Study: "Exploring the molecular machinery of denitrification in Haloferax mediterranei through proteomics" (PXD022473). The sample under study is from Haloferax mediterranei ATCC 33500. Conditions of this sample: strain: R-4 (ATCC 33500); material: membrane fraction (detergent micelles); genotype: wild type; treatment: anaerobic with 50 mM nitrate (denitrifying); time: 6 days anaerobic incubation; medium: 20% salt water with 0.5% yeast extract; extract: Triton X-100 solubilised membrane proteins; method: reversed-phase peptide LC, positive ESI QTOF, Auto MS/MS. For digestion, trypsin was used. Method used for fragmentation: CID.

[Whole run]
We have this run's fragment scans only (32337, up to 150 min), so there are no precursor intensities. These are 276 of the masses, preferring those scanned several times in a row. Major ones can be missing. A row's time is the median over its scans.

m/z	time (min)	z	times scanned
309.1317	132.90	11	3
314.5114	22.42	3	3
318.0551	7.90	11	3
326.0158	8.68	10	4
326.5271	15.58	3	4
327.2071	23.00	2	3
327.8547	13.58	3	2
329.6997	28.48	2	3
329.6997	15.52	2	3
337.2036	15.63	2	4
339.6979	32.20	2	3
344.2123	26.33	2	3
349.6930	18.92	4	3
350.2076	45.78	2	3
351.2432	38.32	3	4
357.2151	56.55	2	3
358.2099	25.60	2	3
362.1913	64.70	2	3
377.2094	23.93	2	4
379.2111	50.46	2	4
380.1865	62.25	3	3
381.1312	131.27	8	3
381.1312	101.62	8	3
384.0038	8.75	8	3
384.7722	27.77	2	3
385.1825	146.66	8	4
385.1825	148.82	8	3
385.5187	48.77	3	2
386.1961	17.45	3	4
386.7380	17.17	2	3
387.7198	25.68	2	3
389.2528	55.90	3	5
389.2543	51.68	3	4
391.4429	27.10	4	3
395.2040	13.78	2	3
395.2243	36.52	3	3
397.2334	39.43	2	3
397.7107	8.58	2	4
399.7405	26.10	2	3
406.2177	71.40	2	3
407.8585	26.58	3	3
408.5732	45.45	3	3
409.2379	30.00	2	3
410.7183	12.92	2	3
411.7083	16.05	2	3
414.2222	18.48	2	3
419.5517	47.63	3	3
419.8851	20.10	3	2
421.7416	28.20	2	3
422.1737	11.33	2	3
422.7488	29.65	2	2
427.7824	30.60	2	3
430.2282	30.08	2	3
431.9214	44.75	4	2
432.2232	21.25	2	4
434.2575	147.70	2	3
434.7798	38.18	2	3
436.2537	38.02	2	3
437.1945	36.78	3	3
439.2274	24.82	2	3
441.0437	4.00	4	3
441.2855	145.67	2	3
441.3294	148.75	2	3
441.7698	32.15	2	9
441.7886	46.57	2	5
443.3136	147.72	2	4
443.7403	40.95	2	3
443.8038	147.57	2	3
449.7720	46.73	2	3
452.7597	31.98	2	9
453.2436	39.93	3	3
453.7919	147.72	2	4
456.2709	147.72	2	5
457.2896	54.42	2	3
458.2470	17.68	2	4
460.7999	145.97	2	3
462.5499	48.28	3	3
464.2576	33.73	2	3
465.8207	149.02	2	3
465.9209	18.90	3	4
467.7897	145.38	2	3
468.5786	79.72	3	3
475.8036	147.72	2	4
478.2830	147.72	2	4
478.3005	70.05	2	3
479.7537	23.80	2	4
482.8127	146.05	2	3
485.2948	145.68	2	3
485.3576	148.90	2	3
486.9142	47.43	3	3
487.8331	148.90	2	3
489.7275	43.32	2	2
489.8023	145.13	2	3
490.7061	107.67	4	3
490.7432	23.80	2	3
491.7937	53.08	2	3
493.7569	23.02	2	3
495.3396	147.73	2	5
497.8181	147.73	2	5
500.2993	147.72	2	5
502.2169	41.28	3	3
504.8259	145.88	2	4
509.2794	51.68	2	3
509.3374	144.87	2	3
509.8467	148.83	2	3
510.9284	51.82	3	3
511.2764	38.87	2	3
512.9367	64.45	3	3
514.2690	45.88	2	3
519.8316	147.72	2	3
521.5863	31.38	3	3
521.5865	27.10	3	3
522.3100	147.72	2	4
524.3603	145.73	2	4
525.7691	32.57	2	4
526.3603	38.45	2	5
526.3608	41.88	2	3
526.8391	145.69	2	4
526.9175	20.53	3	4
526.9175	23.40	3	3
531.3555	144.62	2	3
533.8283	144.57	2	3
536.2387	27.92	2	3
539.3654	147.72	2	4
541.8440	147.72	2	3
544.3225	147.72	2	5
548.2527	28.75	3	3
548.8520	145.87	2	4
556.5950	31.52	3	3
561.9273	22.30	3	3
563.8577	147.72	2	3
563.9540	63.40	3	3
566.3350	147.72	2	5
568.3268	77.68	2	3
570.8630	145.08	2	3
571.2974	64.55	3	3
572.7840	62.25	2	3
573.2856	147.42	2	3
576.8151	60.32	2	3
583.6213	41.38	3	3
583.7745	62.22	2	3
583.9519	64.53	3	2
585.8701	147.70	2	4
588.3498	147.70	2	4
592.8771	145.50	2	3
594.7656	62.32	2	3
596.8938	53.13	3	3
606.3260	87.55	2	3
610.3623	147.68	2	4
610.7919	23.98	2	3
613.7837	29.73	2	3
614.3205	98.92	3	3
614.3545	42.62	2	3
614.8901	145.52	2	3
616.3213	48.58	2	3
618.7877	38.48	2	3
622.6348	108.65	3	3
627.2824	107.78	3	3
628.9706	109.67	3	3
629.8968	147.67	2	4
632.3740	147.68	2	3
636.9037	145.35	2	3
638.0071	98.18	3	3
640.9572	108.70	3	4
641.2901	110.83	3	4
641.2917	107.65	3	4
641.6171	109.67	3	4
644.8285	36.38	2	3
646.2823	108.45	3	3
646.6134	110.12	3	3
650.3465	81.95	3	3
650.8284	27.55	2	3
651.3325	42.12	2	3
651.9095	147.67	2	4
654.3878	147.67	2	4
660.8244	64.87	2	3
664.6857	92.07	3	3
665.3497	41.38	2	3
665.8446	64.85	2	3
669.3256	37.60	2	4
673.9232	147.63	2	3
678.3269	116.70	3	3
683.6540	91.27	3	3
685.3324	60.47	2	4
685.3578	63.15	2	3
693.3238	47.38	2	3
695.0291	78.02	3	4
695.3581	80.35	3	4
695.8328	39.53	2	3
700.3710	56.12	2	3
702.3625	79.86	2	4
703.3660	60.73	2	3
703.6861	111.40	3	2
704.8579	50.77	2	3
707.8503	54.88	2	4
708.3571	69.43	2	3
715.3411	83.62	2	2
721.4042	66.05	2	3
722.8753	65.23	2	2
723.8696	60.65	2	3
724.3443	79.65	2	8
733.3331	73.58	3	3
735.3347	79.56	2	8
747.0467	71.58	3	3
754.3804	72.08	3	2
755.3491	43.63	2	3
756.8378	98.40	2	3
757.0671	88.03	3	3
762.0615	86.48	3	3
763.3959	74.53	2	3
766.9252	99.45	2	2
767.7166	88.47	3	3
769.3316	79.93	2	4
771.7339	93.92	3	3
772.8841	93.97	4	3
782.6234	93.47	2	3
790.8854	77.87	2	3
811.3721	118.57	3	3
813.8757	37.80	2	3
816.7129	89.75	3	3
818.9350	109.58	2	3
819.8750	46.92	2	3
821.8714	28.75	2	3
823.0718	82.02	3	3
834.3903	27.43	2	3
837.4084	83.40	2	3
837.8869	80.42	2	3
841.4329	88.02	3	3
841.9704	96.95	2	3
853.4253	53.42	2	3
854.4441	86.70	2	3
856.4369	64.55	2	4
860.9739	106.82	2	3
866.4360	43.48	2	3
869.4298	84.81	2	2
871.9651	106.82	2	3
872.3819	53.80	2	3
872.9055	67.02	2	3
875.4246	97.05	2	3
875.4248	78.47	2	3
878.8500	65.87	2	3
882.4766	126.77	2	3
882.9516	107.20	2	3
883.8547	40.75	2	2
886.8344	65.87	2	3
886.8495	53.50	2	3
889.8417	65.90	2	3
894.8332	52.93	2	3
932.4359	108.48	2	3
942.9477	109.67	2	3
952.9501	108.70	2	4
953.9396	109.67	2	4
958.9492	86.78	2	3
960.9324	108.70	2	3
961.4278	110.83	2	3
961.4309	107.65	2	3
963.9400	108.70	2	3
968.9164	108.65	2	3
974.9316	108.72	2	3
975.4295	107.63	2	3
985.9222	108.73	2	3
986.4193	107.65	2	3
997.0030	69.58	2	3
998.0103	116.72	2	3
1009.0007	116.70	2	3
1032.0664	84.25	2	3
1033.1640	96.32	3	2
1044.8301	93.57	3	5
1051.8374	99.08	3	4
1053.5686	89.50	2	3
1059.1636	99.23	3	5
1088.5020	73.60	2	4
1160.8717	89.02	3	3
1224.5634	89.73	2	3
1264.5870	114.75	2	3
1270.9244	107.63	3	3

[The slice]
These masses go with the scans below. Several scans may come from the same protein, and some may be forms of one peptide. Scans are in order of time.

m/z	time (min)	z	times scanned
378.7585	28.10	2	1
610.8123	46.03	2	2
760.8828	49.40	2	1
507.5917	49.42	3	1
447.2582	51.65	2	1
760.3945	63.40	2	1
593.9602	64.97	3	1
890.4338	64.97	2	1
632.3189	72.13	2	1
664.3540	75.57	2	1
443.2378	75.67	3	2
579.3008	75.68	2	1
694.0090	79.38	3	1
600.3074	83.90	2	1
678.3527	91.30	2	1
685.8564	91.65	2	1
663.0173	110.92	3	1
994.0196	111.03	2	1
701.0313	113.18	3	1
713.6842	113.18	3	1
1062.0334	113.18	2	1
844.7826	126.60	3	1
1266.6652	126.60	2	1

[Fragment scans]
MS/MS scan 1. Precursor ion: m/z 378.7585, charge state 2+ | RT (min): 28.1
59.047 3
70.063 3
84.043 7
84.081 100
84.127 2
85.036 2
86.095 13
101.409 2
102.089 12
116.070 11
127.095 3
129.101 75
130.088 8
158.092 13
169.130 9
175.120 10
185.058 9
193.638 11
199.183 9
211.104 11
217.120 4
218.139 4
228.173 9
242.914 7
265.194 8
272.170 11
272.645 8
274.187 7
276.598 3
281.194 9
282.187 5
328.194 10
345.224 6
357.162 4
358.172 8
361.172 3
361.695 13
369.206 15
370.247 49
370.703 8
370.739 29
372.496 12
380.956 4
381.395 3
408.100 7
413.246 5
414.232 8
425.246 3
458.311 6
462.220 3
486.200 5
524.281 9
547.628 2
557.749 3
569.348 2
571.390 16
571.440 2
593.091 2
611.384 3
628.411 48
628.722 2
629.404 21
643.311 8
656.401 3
Fragment ions: y1 175.120 | y2 274.187 | y3 345.224 | y4 458.311 | y5 571.390 | y6 628.411 | y1-NH3 158.092 | y3-NH3 328.194 | y6-NH3 611.384 | b3-H2O 281.194 | parent-NH3++ 370.247 | K-NH3 immonium 84.081 | L/I immonium 86.095
Assignment: KGILAVR (confidence 99%)
Source protein: Thermosome, beta subunit (thsB, I3R1P8)

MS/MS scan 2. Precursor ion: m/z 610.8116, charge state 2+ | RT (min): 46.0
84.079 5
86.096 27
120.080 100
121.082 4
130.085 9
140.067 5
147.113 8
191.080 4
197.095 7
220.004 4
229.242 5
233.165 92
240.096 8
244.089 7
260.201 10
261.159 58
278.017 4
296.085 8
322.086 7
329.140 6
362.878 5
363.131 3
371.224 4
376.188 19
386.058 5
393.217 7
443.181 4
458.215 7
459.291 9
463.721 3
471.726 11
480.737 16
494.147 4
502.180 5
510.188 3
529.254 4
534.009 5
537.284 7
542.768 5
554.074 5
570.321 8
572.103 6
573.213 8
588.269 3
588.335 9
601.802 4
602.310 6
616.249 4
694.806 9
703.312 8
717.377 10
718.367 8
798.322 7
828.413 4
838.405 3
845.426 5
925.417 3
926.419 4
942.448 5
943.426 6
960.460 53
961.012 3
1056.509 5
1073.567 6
Fragment ions: y1 147.113 | y2 260.201 | y4 459.291 | y5 588.335 | y6 717.377 | y7 845.426 | y8 960.460 | y8++ 480.737 | y9 1073.567 | y9++ 537.284 | b2 261.159 | b3 376.188 | y1-NH3 130.085 | y3-NH3 371.224 | y5-H2O 570.321 | y7-NH3 828.413 | y8-H2O 942.448 | y8-H2O++ 471.726 | b5-NH3 616.249 | b8-H2O 943.426 | b9-H2O 1056.509 | a2 233.165 | parent-H2O++ 601.802 | parent-NH3++ 602.310 | internal DQEE 502.180 | L/I immonium 86.096 | F immonium 120.080 | F immonium M+1 121.082
Assignment: FLDQEEAQLK (confidence 99%)
Source protein: Thermosome, beta subunit (thsB, I3R1P8)

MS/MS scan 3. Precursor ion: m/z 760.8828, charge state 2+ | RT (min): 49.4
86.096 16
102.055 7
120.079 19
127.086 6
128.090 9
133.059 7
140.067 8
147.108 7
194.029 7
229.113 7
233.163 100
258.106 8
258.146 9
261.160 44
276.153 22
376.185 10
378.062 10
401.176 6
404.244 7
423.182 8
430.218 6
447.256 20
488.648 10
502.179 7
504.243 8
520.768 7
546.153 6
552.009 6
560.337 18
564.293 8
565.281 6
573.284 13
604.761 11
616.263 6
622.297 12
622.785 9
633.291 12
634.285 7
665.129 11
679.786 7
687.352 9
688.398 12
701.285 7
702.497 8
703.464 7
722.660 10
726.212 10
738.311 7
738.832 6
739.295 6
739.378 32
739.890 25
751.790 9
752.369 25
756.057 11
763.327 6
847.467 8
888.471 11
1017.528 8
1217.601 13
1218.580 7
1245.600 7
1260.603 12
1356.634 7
Compared with scan 2, the neutral mass is about 300.14 Da heavier. The peaks in common include scan 2's b2 and b3. Moved by the same mass: that scan's y1 to 447.256 (y3 here), y2 to 560.337 (y4 here), y5 to 888.471 (y7 here), y6 to 1017.528 (y8 here), y8 to 1260.603 (y10 here).
Fragment ions: y2 276.153 | y3 447.256 | y4 560.337 | y5 688.398 | y7 888.471 | y8 1017.528 | y9++ 573.284 | y10 1260.603 | y11++ 687.352 | b2 261.160 | b3 376.185 | b4 504.243 | b5 633.291 | b10 1245.600 | y2-H2O 258.146 | y9-H2O++ 564.293 | y10-NH3++ 622.297 | b5-NH3 616.263 | b11-H2O 1356.634 | a2 233.163 | parent-NH3++ 752.369 | internal QE 258.106 | internal DQEE 502.179 | L/I immonium 86.096 | E immonium 102.055 | F immonium 120.079
Assignment: FLDQEEAQLK[Carbamyl]EK (confidence 90%)
Source protein: Thermosome, beta subunit (thsB, I3R1P8)

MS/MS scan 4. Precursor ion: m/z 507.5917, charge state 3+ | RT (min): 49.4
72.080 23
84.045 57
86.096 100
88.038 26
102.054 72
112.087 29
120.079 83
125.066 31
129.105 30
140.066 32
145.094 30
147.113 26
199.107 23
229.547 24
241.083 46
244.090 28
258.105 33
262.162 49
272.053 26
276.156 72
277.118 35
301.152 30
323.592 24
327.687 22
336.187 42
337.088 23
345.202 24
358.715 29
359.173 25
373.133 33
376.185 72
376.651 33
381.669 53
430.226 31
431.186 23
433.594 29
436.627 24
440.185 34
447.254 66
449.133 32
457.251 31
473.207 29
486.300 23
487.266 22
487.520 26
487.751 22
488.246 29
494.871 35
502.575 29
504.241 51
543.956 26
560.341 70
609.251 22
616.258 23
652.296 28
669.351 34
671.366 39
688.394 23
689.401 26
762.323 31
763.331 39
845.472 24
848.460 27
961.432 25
The same neutral mass as scan 3, in a different charge state and at about the same time. Recurring here: scan 3's b3, b4, y2, y3, y4 and y5.
Fragment ions: y1 147.113 | y2 276.156 | y3 447.254 | y4 560.341 | y5 688.394 | b3 376.185 | b4 504.241 | b6 762.323 | b8 961.432 | y3-NH3 430.226 | y5-NH3 671.366 | y5-NH3++ 336.187 | b5-NH3 616.258 | internal DQE 373.133 | E-H2O immonium 84.045 | L/I immonium 86.096 | D immonium 88.038 | E immonium 102.054 | F immonium 120.079
Assignment: FLDQEEAQLK[Carbamyl]EK (confidence 85%); else FLDQEEAQLKEK[Carbamyl] (confidence 5%)
The fragments leave the site open.
Source protein: Thermosome, beta subunit (thsB, I3R1P8)

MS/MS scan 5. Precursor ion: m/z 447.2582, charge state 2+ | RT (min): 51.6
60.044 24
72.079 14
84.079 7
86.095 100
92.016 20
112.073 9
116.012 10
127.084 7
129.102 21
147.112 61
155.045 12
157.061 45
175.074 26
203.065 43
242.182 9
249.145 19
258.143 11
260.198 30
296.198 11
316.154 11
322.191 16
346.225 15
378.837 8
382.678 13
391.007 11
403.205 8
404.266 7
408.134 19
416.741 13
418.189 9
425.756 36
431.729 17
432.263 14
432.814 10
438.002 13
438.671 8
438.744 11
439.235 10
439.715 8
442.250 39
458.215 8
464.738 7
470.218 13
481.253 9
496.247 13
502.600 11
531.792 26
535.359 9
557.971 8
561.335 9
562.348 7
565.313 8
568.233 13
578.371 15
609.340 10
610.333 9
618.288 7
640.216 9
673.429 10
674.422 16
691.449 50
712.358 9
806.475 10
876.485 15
Fragment ions: y1 147.112 | y2 260.198 | y4 578.371 | y5 691.449 | y5++ 346.225 | y6 806.475 | b2 203.065 | b3 316.154 | y1-H2O 129.102 | y4-NH3 561.335 | y5-NH3 674.422 | b4-NH3 470.218 | a1 60.044 | a2 175.074 | parent-NH3++ 438.744 | internal IK[Carbamyl]F 432.263 | L/I immonium 86.095
Assignment: SDIK[Carbamyl]FLK (confidence 85%)
Source protein: Thermosome, beta subunit (thsB, I3R1P8)

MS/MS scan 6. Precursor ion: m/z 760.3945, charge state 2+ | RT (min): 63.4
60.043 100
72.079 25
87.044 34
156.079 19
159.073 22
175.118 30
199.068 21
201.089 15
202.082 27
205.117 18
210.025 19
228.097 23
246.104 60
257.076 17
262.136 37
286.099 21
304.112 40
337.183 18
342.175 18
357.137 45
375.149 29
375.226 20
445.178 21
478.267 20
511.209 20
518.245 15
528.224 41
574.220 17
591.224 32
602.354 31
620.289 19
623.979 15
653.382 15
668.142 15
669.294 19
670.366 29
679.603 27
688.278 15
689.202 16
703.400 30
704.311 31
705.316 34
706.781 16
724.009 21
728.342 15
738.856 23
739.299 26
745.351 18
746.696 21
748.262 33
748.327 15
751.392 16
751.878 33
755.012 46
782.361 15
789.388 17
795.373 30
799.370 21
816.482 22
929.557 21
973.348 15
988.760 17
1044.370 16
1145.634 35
Fragment ions: y2 262.136 | y3 375.226 | y6 602.354 | y7 703.400 | y8 816.482 | y9 929.557 | y11 1145.634 | b3 246.104 | b4 375.149 | b6 591.224 | b7 704.311 | b3-H2O 228.097 | b4-H2O 357.137 | b8-H2O 799.370 | a1 60.043 | parent-H2O++ 751.392 | parent-NH3++ 751.878 | internal SES 304.112 | V immonium 72.079
Assignment: SASESELLTGAVIDK (confidence 99%)
Source protein: Thermosome, beta subunit (thsB, I3R1P8)

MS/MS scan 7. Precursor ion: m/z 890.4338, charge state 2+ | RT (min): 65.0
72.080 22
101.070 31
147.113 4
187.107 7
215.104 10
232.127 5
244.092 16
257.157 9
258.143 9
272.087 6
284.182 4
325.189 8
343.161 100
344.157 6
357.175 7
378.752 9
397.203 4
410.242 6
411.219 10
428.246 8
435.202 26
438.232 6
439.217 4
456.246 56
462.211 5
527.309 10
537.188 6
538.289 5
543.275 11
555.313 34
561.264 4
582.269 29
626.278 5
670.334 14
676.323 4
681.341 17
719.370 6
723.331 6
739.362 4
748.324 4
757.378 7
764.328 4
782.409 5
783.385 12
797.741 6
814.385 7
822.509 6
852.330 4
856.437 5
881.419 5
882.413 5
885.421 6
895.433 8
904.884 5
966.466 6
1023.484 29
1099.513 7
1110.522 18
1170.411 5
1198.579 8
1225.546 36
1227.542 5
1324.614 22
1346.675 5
Fragment ions: y1 147.113 | y3 435.202 | y4 582.269 | y5 681.341 | y7 895.433 | y8 966.466 | y9 1023.484 | y10 1110.522 | y11 1225.546 | y12 1324.614 | y13++ 719.370 | y14++ 783.385 | b2 215.104 | b3 343.161 | b4 456.246 | b5 555.313 | b6 670.334 | b7 757.378 | b8 814.385 | b9 885.421 | b11 1099.513 | b12 1198.579 | y2-NH3 258.143 | b4-H2O 438.232 | b4-NH3 439.217 | b5-NH3 538.289 | b7-H2O 739.362 | a2 187.107 | a4 428.246 | parent-H2O++ 881.419 | internal DQ 244.092 | internal DQI 357.175 | V immonium 72.080 | Q immonium 101.070
Assignment: VDQIVDSGADVVFC[Carbamidomethyl]QK (confidence 99%)
Source protein: Thermosome, beta subunit (thsB, I3R1P8)

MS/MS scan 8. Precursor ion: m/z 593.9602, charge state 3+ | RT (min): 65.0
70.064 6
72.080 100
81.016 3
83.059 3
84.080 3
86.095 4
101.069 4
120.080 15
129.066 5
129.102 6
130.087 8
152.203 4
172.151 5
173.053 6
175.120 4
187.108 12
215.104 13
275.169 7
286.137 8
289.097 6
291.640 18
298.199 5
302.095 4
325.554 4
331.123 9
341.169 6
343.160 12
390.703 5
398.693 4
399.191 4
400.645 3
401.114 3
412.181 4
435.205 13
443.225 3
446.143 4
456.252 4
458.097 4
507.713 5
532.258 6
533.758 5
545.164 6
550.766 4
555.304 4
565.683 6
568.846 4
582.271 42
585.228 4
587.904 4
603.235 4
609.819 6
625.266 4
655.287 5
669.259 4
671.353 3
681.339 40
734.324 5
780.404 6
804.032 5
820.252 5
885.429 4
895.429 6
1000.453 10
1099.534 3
Same neutral mass as scan 7, at another charge and at about the same time. The peaks in common include scan 7's b4, b5, b9, b11, y3, y4, y5 and y7.
Fragment ions: y2 275.169 | y3 435.205 | y4 582.271 | y4++ 291.640 | y5 681.339 | y5++ 341.169 | y6 780.404 | y6++ 390.703 | y7 895.429 | b2 215.104 | b3 343.160 | b4 456.252 | b5 555.304 | b9 885.429 | b10 1000.453 | b11 1099.534 | y1-H2O 129.102 | y1-NH3 130.087 | a2 187.108 | internal GA 129.066 | internal ADV 286.137 | internal C[Carbamidomethyl]Q 289.097 | internal DSGA 331.123 | V immonium 72.080 | K-NH3 immonium 84.080 | L/I immonium 86.095 | F immonium 120.080
Assignment: VDQIVDSGADVVFC[Carbamidomethyl]QK (confidence 99%)
Source protein: Thermosome, beta subunit (thsB, I3R1P8)

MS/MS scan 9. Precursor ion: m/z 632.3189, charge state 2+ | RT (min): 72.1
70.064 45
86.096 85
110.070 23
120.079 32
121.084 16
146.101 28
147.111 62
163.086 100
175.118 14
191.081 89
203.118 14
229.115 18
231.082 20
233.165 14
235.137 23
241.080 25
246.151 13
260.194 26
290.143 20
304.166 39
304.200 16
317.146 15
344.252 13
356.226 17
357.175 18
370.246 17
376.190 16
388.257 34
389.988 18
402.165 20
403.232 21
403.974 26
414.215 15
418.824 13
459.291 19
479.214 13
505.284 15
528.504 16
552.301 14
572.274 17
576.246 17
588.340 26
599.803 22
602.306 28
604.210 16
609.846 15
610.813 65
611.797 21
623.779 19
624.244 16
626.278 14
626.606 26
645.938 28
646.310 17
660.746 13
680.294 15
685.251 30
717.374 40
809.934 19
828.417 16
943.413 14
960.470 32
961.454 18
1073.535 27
Against scan 2, the neutral mass is about 43.01 Da heavier. Recurring here: that scan's y1, y2, y4, y5, y6 and y8. Shifted by that mass: that scan's b2 to 304.166.
Fragment ions: y1 147.111 | y2 260.194 | y3 388.257 | y4 459.291 | y5 588.340 | y6 717.374 | y8 960.470 | y9 1073.535 | b1 191.081 | b2 304.166 | y3-H2O 370.246 | y7-NH3 828.417 | y7-H2O++ 414.215 | a1 163.086 | internal LDQ 357.175 | L/I immonium 86.096 | F immonium 120.079
Assignment: [Carbamyl]-FLDQEEAQLK (confidence 90%)
Source protein: Thermosome, beta subunit (thsB, I3R1P8)

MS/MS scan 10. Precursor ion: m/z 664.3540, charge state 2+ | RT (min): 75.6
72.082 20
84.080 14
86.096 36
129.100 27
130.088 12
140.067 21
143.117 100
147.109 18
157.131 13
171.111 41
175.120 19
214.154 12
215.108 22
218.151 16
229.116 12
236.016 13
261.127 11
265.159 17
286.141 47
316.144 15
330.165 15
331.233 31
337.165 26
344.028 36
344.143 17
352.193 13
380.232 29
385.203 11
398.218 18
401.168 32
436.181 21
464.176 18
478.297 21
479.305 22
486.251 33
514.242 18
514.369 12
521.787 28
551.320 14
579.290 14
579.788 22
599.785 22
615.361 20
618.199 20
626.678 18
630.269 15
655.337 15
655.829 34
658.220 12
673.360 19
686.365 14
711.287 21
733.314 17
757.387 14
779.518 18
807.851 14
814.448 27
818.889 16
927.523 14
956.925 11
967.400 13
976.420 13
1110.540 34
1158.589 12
Fragment ions: y1 147.109 | y2 218.151 | y3 331.233 | y4 478.297 | y5 615.361 | y7 814.448 | y8 927.523 | y9++ 521.787 | y10++ 579.290 | b2 171.111 | b3 286.141 | b4 401.168 | b5 514.242 | b10 1110.540 | y1-H2O 129.100 | y1-NH3 130.088 | a2 143.117 | a5 486.251 | parent-H2O++ 655.337 | parent-NH3++ 655.829 | internal IDD 344.143 | K-NH3 immonium 84.080 | L/I immonium 86.096
Assignment: GIDDLAQHFLAK (confidence 99%)
Source protein: Thermosome, beta subunit (thsB, I3R1P8)

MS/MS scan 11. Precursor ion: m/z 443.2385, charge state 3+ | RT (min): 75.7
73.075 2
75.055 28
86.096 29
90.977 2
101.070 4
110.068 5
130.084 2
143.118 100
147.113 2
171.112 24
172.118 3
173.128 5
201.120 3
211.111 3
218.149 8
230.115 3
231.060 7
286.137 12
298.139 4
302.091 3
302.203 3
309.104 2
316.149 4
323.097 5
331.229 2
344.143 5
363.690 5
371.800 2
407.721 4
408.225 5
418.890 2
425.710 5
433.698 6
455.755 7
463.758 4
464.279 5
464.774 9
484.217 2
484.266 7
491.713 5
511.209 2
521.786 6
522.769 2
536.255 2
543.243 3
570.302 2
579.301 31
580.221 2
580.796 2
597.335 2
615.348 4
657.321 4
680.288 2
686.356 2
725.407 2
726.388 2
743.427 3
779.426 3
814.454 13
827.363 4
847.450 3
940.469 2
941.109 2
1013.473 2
The same neutral mass as scan 10, in a different charge state and at about the same time. Shared peaks include that scan's b2, b3, y1, y2, y3, y7, y9++ and y10++.
Fragment ions: y1 147.113 | y2 218.149 | y3 331.229 | y6 743.427 | y7 814.454 | y8++ 464.279 | y9++ 521.786 | y10++ 579.301 | b2 171.112 | b3 286.137 | b8++ 425.710 | y2-NH3 201.120 | y6-NH3 726.388 | y8-NH3++ 455.755 | y10-H2O++ 570.302 | a2 143.118 | internal DD 231.060 | internal IDD 344.143 | L/I immonium 86.096 | Q immonium 101.070 | H immonium 110.068
Assignment: GIDDLAQHFLAK (confidence 99%)
Source protein: Thermosome, beta subunit (thsB, I3R1P8)

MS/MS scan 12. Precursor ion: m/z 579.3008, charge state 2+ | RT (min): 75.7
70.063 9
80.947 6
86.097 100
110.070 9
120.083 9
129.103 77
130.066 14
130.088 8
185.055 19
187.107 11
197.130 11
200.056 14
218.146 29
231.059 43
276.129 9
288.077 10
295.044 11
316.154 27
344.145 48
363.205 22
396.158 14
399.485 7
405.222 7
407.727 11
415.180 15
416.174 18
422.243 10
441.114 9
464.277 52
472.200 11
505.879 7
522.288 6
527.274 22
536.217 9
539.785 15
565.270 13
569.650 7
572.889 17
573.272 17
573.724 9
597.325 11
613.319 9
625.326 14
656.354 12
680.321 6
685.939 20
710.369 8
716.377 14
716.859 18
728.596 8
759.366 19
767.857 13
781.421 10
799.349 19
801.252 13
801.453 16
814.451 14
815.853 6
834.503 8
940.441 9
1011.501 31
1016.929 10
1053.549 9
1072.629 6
Compared with scan 10, this peptide measures about 170.11 Da lighter. Recurring here: that scan's y2 and y7. Shifted by that mass: that scan's b4 to 231.059 (b2 here), b5 to 344.145 (b3 here), b10 to 940.441 (b8 here).
Fragment ions: y2 218.146 | y7 814.451 | y7++ 407.727 | y8++ 464.277 | b2 231.059 | b3 344.145 | b4 415.180 | b8 940.441 | b9 1011.501 | y1-H2O 129.103 | y1-NH3 130.088 | a3 316.154 | L/I immonium 86.097 | H immonium 110.070 | F immonium 120.083
Assignment: DDLAQHFLAK (confidence 95%)
Source protein: Thermosome, beta subunit (thsB, I3R1P8)

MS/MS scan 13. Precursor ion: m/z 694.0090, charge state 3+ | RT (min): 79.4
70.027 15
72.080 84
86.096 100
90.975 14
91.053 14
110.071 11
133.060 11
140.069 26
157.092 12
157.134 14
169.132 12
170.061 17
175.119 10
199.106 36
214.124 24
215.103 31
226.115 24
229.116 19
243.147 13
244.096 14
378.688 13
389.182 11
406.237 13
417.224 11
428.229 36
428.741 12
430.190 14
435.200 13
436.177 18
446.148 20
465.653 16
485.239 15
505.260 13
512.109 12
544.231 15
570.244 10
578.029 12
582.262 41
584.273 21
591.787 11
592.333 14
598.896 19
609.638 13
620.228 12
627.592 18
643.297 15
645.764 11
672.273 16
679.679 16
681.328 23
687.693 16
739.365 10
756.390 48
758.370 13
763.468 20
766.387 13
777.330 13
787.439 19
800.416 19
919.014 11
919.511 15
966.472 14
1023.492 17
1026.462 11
Fragment ions: y3 435.200 | y4 582.262 | y5 681.328 | y8 966.472 | y9 1023.492 | b5 643.297 | b6 756.390 | b6++ 378.688 | b7++ 428.229 | b6-NH3 739.365 | b11-H2O++ 584.273 | V immonium 72.080 | L/I immonium 86.096
Assignment: EK[Carbamyl]VDQIVDSGADVVFC[Carbamidomethyl]QK (confidence 25%); else [Carbamyl]-EKVDQIVDSGADVVFC[Carbamidomethyl]QK (confidence 10%)
The fragments leave the site open.
Source protein: Thermosome, beta subunit (thsB, I3R1P8), if the peptide is right

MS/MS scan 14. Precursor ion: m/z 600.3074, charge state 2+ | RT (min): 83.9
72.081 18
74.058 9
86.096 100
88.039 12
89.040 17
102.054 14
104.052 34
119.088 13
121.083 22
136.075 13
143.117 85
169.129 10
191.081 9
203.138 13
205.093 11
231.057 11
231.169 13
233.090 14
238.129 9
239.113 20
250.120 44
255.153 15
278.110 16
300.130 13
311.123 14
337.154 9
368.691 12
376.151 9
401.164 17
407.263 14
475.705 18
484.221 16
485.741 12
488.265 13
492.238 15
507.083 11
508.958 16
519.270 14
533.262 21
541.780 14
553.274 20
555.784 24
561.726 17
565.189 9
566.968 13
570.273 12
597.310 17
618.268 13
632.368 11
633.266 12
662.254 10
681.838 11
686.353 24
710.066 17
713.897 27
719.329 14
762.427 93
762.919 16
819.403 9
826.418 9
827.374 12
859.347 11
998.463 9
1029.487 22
Against scan 10, this peptide measures about 128.09 Da lighter. Shared peaks include scan 10's b4. Moved by the same mass: that scan's y3 to 203.138 (y2 here), y7 to 686.353 (y6 here).
Fragment ions: y2 203.138 | y6 686.353 | y9 1029.487 | b4 401.164 | b10++ 555.784 | a2 143.117 | L/I immonium 86.096 | D immonium 88.039
Assignment: GIDDLAQHFLA (confidence 70%)
Source protein: Thermosome, beta subunit (thsB, I3R1P8), if the peptide is right

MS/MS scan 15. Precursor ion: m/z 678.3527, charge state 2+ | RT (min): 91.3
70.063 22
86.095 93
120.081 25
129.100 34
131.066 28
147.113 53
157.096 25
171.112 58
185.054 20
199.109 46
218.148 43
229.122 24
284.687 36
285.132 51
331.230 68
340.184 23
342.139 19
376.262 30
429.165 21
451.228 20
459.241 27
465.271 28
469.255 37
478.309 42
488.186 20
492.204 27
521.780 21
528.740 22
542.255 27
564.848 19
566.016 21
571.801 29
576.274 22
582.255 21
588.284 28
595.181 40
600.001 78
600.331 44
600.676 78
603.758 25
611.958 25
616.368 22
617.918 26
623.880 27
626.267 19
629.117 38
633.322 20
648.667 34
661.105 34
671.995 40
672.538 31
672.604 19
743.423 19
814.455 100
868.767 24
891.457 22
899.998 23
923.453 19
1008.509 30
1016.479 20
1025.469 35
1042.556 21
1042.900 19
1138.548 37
Against scan 11, the neutral mass is about 28.00 Da heavier. The peaks in common include that scan's y1, y2, y3, y6, y7 and y9++. Shifted by that mass: that scan's b2 to 199.109.
Fragment ions: y1 147.113 | y2 218.148 | y3 331.230 | y4 478.309 | y6 743.423 | y7 814.455 | y9 1042.556 | y9++ 521.780 | b2 199.109 | b4 429.165 | b5 542.255 | b9 1025.469 | b10 1138.548 | a2 171.112 | internal HFLA 469.255 | L/I immonium 86.095 | F immonium 120.081
Assignment: [Formyl]-GIDDLAQHFLAK (confidence 60%)
Source protein: Thermosome, beta subunit (thsB, I3R1P8), if the peptide is right

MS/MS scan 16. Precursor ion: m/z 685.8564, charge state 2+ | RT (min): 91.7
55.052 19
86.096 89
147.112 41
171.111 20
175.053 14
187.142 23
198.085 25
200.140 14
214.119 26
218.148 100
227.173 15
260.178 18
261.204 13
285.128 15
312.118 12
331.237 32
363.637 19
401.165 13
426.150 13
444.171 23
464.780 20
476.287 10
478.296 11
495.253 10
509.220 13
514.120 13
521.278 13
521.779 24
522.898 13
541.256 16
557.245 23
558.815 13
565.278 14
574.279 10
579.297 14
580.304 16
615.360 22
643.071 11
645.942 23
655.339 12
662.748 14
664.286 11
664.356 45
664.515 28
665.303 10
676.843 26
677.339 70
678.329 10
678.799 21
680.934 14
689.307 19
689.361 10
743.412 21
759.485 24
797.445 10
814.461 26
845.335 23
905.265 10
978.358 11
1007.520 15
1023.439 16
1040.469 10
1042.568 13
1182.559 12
Against scan 11, the neutral mass is about 43.00 Da heavier. The peaks in common include that scan's y1, y2, y3, y6, y7, y9++ and y10++. Shifted by that mass: that scan's b2 to 214.119.
Fragment ions: y1 147.112 | y2 218.148 | y3 331.237 | y4 478.296 | y5 615.360 | y6 743.412 | y7 814.461 | y9 1042.568 | y9++ 521.779 | y10++ 579.297 | b2 214.119 | b4 444.171 | b9 1040.469 | y2-H2O 200.140 | y7-NH3 797.445 | b9-NH3 1023.439 | parent-H2O++ 676.843 | parent-NH3++ 677.339 | L/I immonium 86.096
Assignment: [Carbamyl]-GIDDLAQHFLAK (confidence 85%)
Source protein: Thermosome, beta subunit (thsB, I3R1P8)

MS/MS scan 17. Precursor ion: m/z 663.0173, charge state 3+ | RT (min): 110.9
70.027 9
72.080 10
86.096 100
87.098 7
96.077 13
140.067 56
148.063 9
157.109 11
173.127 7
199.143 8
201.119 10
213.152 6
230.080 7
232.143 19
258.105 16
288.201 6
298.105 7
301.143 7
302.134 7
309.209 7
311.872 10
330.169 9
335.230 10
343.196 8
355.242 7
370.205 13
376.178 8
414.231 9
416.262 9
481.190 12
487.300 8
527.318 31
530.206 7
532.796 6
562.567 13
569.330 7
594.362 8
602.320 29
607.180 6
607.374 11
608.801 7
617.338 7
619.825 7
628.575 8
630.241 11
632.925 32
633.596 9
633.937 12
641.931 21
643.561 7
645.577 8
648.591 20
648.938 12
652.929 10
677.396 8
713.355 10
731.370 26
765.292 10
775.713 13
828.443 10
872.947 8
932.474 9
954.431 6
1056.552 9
Fragment ions: y2 232.143 | y4 416.262 | y5 487.300 | y6 602.320 | y7 731.370 | b4 343.196 | b5 414.231 | b6 527.318 | b9 828.443 | b11 1056.552 | y1-H2O 157.109 | y7-H2O 713.355 | internal VSD 302.134 | V immonium 72.080 | L/I immonium 86.096 | L/I immonium M+1 87.098
Assignment: ITGAAIVSDLDSIEDAALGR (confidence 99%)
Source protein: Thermosome, beta subunit (thsB, I3R1P8)

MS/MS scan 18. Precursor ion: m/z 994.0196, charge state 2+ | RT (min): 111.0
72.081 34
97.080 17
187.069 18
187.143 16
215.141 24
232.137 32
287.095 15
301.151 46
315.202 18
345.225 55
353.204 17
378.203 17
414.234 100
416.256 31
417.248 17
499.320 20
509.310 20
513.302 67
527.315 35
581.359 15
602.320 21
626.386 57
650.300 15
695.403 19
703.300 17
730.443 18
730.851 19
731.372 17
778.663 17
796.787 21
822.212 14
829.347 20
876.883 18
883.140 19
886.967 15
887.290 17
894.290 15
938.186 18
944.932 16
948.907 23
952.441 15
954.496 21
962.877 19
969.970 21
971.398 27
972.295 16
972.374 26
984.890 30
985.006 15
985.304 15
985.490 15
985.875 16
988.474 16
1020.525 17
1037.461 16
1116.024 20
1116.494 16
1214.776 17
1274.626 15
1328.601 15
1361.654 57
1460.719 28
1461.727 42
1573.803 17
The same neutral mass as scan 17, in a different charge state and at about the same time. Shared peaks include that scan's b5, b6, y2, y4, y6 and y7.
Fragment ions: y2 232.137 | y3 345.225 | y4 416.256 | y6 602.320 | y7 731.372 | y12 1274.626 | y13 1361.654 | y14 1460.719 | y14++ 730.851 | y15 1573.803 | y18++ 886.967 | b2 215.141 | b5 414.234 | b6 527.315 | b7 626.386 | b6-H2O 509.310 | b8-H2O 695.403 | a2 187.143 | a6 499.320 | parent-H2O++ 985.006 | parent-NH3++ 985.490 | internal DA 187.069 | internal TGAA 301.151 | V immonium 72.081 | y14 M+1 1461.727
Assignment: ITGAAIVSDLDSIEDAALGR (confidence 99%)
Source protein: Thermosome, beta subunit (thsB, I3R1P8)

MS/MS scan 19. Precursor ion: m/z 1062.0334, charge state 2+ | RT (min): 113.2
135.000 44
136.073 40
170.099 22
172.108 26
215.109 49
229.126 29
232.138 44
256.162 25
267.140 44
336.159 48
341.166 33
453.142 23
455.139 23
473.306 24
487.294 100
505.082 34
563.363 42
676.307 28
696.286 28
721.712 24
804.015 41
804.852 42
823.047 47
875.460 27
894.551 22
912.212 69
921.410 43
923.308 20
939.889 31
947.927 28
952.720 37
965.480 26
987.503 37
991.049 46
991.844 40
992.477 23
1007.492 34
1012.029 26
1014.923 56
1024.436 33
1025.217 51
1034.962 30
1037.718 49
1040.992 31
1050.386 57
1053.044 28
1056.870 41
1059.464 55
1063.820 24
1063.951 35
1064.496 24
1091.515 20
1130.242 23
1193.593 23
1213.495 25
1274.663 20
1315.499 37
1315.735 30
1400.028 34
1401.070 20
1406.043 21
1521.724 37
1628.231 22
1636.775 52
Fragment ions: no assignments
Assignment: unidentified

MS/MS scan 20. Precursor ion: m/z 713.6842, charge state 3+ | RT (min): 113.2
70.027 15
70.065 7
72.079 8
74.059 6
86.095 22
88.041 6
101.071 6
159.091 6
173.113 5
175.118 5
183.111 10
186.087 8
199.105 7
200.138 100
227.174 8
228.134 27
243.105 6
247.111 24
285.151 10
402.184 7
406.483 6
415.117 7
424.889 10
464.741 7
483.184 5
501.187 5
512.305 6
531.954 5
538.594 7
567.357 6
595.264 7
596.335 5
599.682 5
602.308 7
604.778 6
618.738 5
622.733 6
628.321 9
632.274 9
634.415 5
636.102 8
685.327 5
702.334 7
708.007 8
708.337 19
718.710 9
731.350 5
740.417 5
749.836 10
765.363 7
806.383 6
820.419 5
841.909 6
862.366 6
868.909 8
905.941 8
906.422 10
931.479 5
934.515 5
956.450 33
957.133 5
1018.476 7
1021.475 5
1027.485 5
Fragment ions: y1 175.118 | y3++ 173.113 | y7 731.350 | y9 931.479 | y14++ 749.836 | y15++ 806.383 | y16++ 841.909 | y18++ 905.941 | y19++ 956.450 | b2 228.134 | b8 740.417 | y17-NH3++ 868.909 | a2 200.138 | parent-NH3+++ 708.007 | V immonium 72.079 | T immonium 74.059 | L/I immonium 86.095 | parent-NH3+++ M+1 708.337
Assignment: NITGAAIVSDLDSIEDAALGR and a potassium ion in place of a proton (+37.956 Da), position not fixed by the fragments (confidence 40%)
Source protein: Thermosome, beta subunit (thsB, I3R1P8), if the peptide is right

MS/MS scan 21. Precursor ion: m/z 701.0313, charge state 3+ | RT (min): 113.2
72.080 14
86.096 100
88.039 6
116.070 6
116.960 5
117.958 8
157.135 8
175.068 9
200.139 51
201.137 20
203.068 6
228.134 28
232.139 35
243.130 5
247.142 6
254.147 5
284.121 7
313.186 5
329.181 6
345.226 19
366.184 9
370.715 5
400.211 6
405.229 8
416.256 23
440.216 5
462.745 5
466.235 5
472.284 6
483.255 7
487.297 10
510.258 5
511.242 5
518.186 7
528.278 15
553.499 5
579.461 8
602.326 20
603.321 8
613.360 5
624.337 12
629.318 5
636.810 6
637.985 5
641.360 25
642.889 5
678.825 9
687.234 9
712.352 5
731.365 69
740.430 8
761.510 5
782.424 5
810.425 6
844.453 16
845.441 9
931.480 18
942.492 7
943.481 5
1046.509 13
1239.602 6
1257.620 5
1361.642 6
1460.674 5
Against scan 17, this peptide measures about 114.04 Da heavier. Shared peaks include that scan's y2, y4, y5, y6 and y7. Moved by the same mass: that scan's b5 to 528.278 (b6 here), b6 to 641.360 (b7 here), b9 to 942.492 (b10 here).
Fragment ions: y2 232.139 | y3 345.226 | y4 416.256 | y5 487.297 | y6 602.326 | y7 731.365 | y7++ 366.184 | y8 844.453 | y9 931.480 | y10 1046.509 | y13 1361.642 | b2 228.134 | b3 329.181 | b6 528.278 | b7 641.360 | b8 740.430 | b10 942.492 | b13 1257.620 | b5-NH3 440.216 | b6-H2O 510.258 | b6-NH3 511.242 | b7-NH3 624.337 | b9-NH3 810.425 | b13-H2O 1239.602 | a2 200.139 | internal GAAI 313.186 | V immonium 72.080 | L/I immonium 86.096 | D immonium 88.039
Assignment: NITGAAIVSDLDSIEDAALGR (confidence 99%)
Source protein: Thermosome, beta subunit (thsB, I3R1P8)

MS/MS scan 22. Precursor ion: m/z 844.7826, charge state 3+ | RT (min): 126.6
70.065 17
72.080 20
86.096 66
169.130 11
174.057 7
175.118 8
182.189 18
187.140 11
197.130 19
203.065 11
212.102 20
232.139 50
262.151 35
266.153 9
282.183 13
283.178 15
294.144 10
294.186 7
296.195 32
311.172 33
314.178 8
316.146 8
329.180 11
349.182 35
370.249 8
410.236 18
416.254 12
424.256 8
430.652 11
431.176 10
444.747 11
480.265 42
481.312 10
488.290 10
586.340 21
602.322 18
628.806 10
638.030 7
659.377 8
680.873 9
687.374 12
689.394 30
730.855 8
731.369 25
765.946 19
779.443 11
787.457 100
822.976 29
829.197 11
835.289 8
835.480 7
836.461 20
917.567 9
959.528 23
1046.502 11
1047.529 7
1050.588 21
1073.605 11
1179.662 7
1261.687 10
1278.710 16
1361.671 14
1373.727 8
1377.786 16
Compared with scan 21, the neutral mass is about 431.25 Da heavier. The peaks in common include that scan's y2, y4, y6, y7 and y10. Shifted by that mass: scan 21's b2 to 659.377 (b5 here), b6 to 959.528 (b9 here), b10 to 1373.727 (b13 here).
Fragment ions: y1 175.118 | y2 232.139 | y4 416.254 | y6 602.322 | y7 731.369 | y10 1046.502 | y14++ 730.855 | b5 659.377 | b8++ 444.747 | b9 959.528 | b9++ 480.265 | b11++ 586.340 | b13 1373.727 | b13++ 687.374 | y12-H2O++ 628.806 | internal SDL 316.146 | internal NIT 329.180 | internal SDLD 431.176 | V immonium 72.080 | L/I immonium 86.096
Assignment: [Carbamyl]-FLKNITGAAIVSDLDSIEDAALGR (confidence 55%); else FLK[Carbamyl]NITGAAIVSDLDSIEDAALGR (confidence 15%)
The fragments leave the site open.
Source protein: Thermosome, beta subunit (thsB, I3R1P8), if the peptide is right

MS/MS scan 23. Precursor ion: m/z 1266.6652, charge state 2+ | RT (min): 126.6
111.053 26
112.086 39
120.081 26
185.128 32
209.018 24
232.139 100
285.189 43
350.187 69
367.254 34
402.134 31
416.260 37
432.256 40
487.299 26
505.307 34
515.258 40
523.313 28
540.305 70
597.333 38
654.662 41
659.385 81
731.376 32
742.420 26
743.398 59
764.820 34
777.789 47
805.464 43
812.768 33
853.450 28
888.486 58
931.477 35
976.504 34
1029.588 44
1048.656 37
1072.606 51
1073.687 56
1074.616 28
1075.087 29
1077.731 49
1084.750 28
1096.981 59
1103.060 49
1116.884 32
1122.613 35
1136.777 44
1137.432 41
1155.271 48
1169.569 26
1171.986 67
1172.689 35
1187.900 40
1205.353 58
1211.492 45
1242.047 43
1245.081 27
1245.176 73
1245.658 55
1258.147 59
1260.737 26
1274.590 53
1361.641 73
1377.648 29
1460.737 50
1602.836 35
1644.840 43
Fragment ions: y2 232.139 | y4 416.260 | y5 487.299 | y7 731.376 | y9 931.477 | y13 1361.641 | y14 1460.737 | y16 1644.840 | b3 432.256 | b5 659.385 | b8 888.486 | b10 1072.606 | b6-H2O 742.420 | b6-NH3 743.398 | parent-NH3++ 1258.147 | R-NH3 immonium 112.086 | F immonium 120.081
Assignment: FLK[Carbamyl]NITGAAIVSDLDSIEDAALGR (confidence 35%)
Source protein: Thermosome, beta subunit (thsB, I3R1P8), if the peptide is right

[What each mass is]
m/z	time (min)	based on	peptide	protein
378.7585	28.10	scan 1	KGILAVR	thsB
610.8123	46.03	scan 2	FLDQEEAQLK	thsB
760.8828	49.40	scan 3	FLDQEEAQLK[Carbamyl]EK	thsB
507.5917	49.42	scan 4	FLDQEEAQLK[Carbamyl]EK (site uncertain)	thsB
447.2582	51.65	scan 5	SDIK[Carbamyl]FLK	thsB
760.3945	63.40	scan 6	SASESELLTGAVIDK	thsB
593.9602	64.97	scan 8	VDQIVDSGADVVFC[Carbamidomethyl]QK	thsB
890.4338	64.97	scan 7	VDQIVDSGADVVFC[Carbamidomethyl]QK	thsB
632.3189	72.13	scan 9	[Carbamyl]-FLDQEEAQLK	thsB
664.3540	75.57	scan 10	GIDDLAQHFLAK	thsB
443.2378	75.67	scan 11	GIDDLAQHFLAK	thsB
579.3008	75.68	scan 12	DDLAQHFLAK	thsB
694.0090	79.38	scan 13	EK[Carbamyl]VDQIVDSGADVVFC[Carbamidomethyl]QK (only a guess)	thsB, if the peptide is right
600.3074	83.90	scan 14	GIDDLAQHFLA (uncertain)	thsB, if the peptide is right
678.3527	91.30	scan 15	[Formyl]-GIDDLAQHFLAK (uncertain)	thsB, if the peptide is right
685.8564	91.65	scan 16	[Carbamyl]-GIDDLAQHFLAK	thsB
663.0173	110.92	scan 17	ITGAAIVSDLDSIEDAALGR	thsB
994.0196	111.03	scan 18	ITGAAIVSDLDSIEDAALGR	thsB
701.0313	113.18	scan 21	NITGAAIVSDLDSIEDAALGR	thsB
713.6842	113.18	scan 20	NITGAAIVSDLDSIEDAALGR + a potassium ion in place of a proton (+37.956 Da) (site open) (only a guess)	thsB, if the peptide is right
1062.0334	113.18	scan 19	not assigned	-
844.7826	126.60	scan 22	[Carbamyl]-FLKNITGAAIVSDLDSIEDAALGR (uncertain)	thsB, if the peptide is right
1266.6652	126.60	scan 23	FLK[Carbamyl]NITGAAIVSDLDSIEDAALGR (only a guess)	thsB, if the peptide is right

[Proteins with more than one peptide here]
- Scans 1, 2, 3, 4, 5, 6, 7, 8, 9, 10, 11, 12, 16, 17, 18 and 21: 10 peptides of Thermosome, beta subunit (thsB, I3R1P8). These scans cover residues 212-226, 271-317 and 322-349 of its 554 residues. Scans 13, 14, 15, 20, 22 and 23 may belong here too.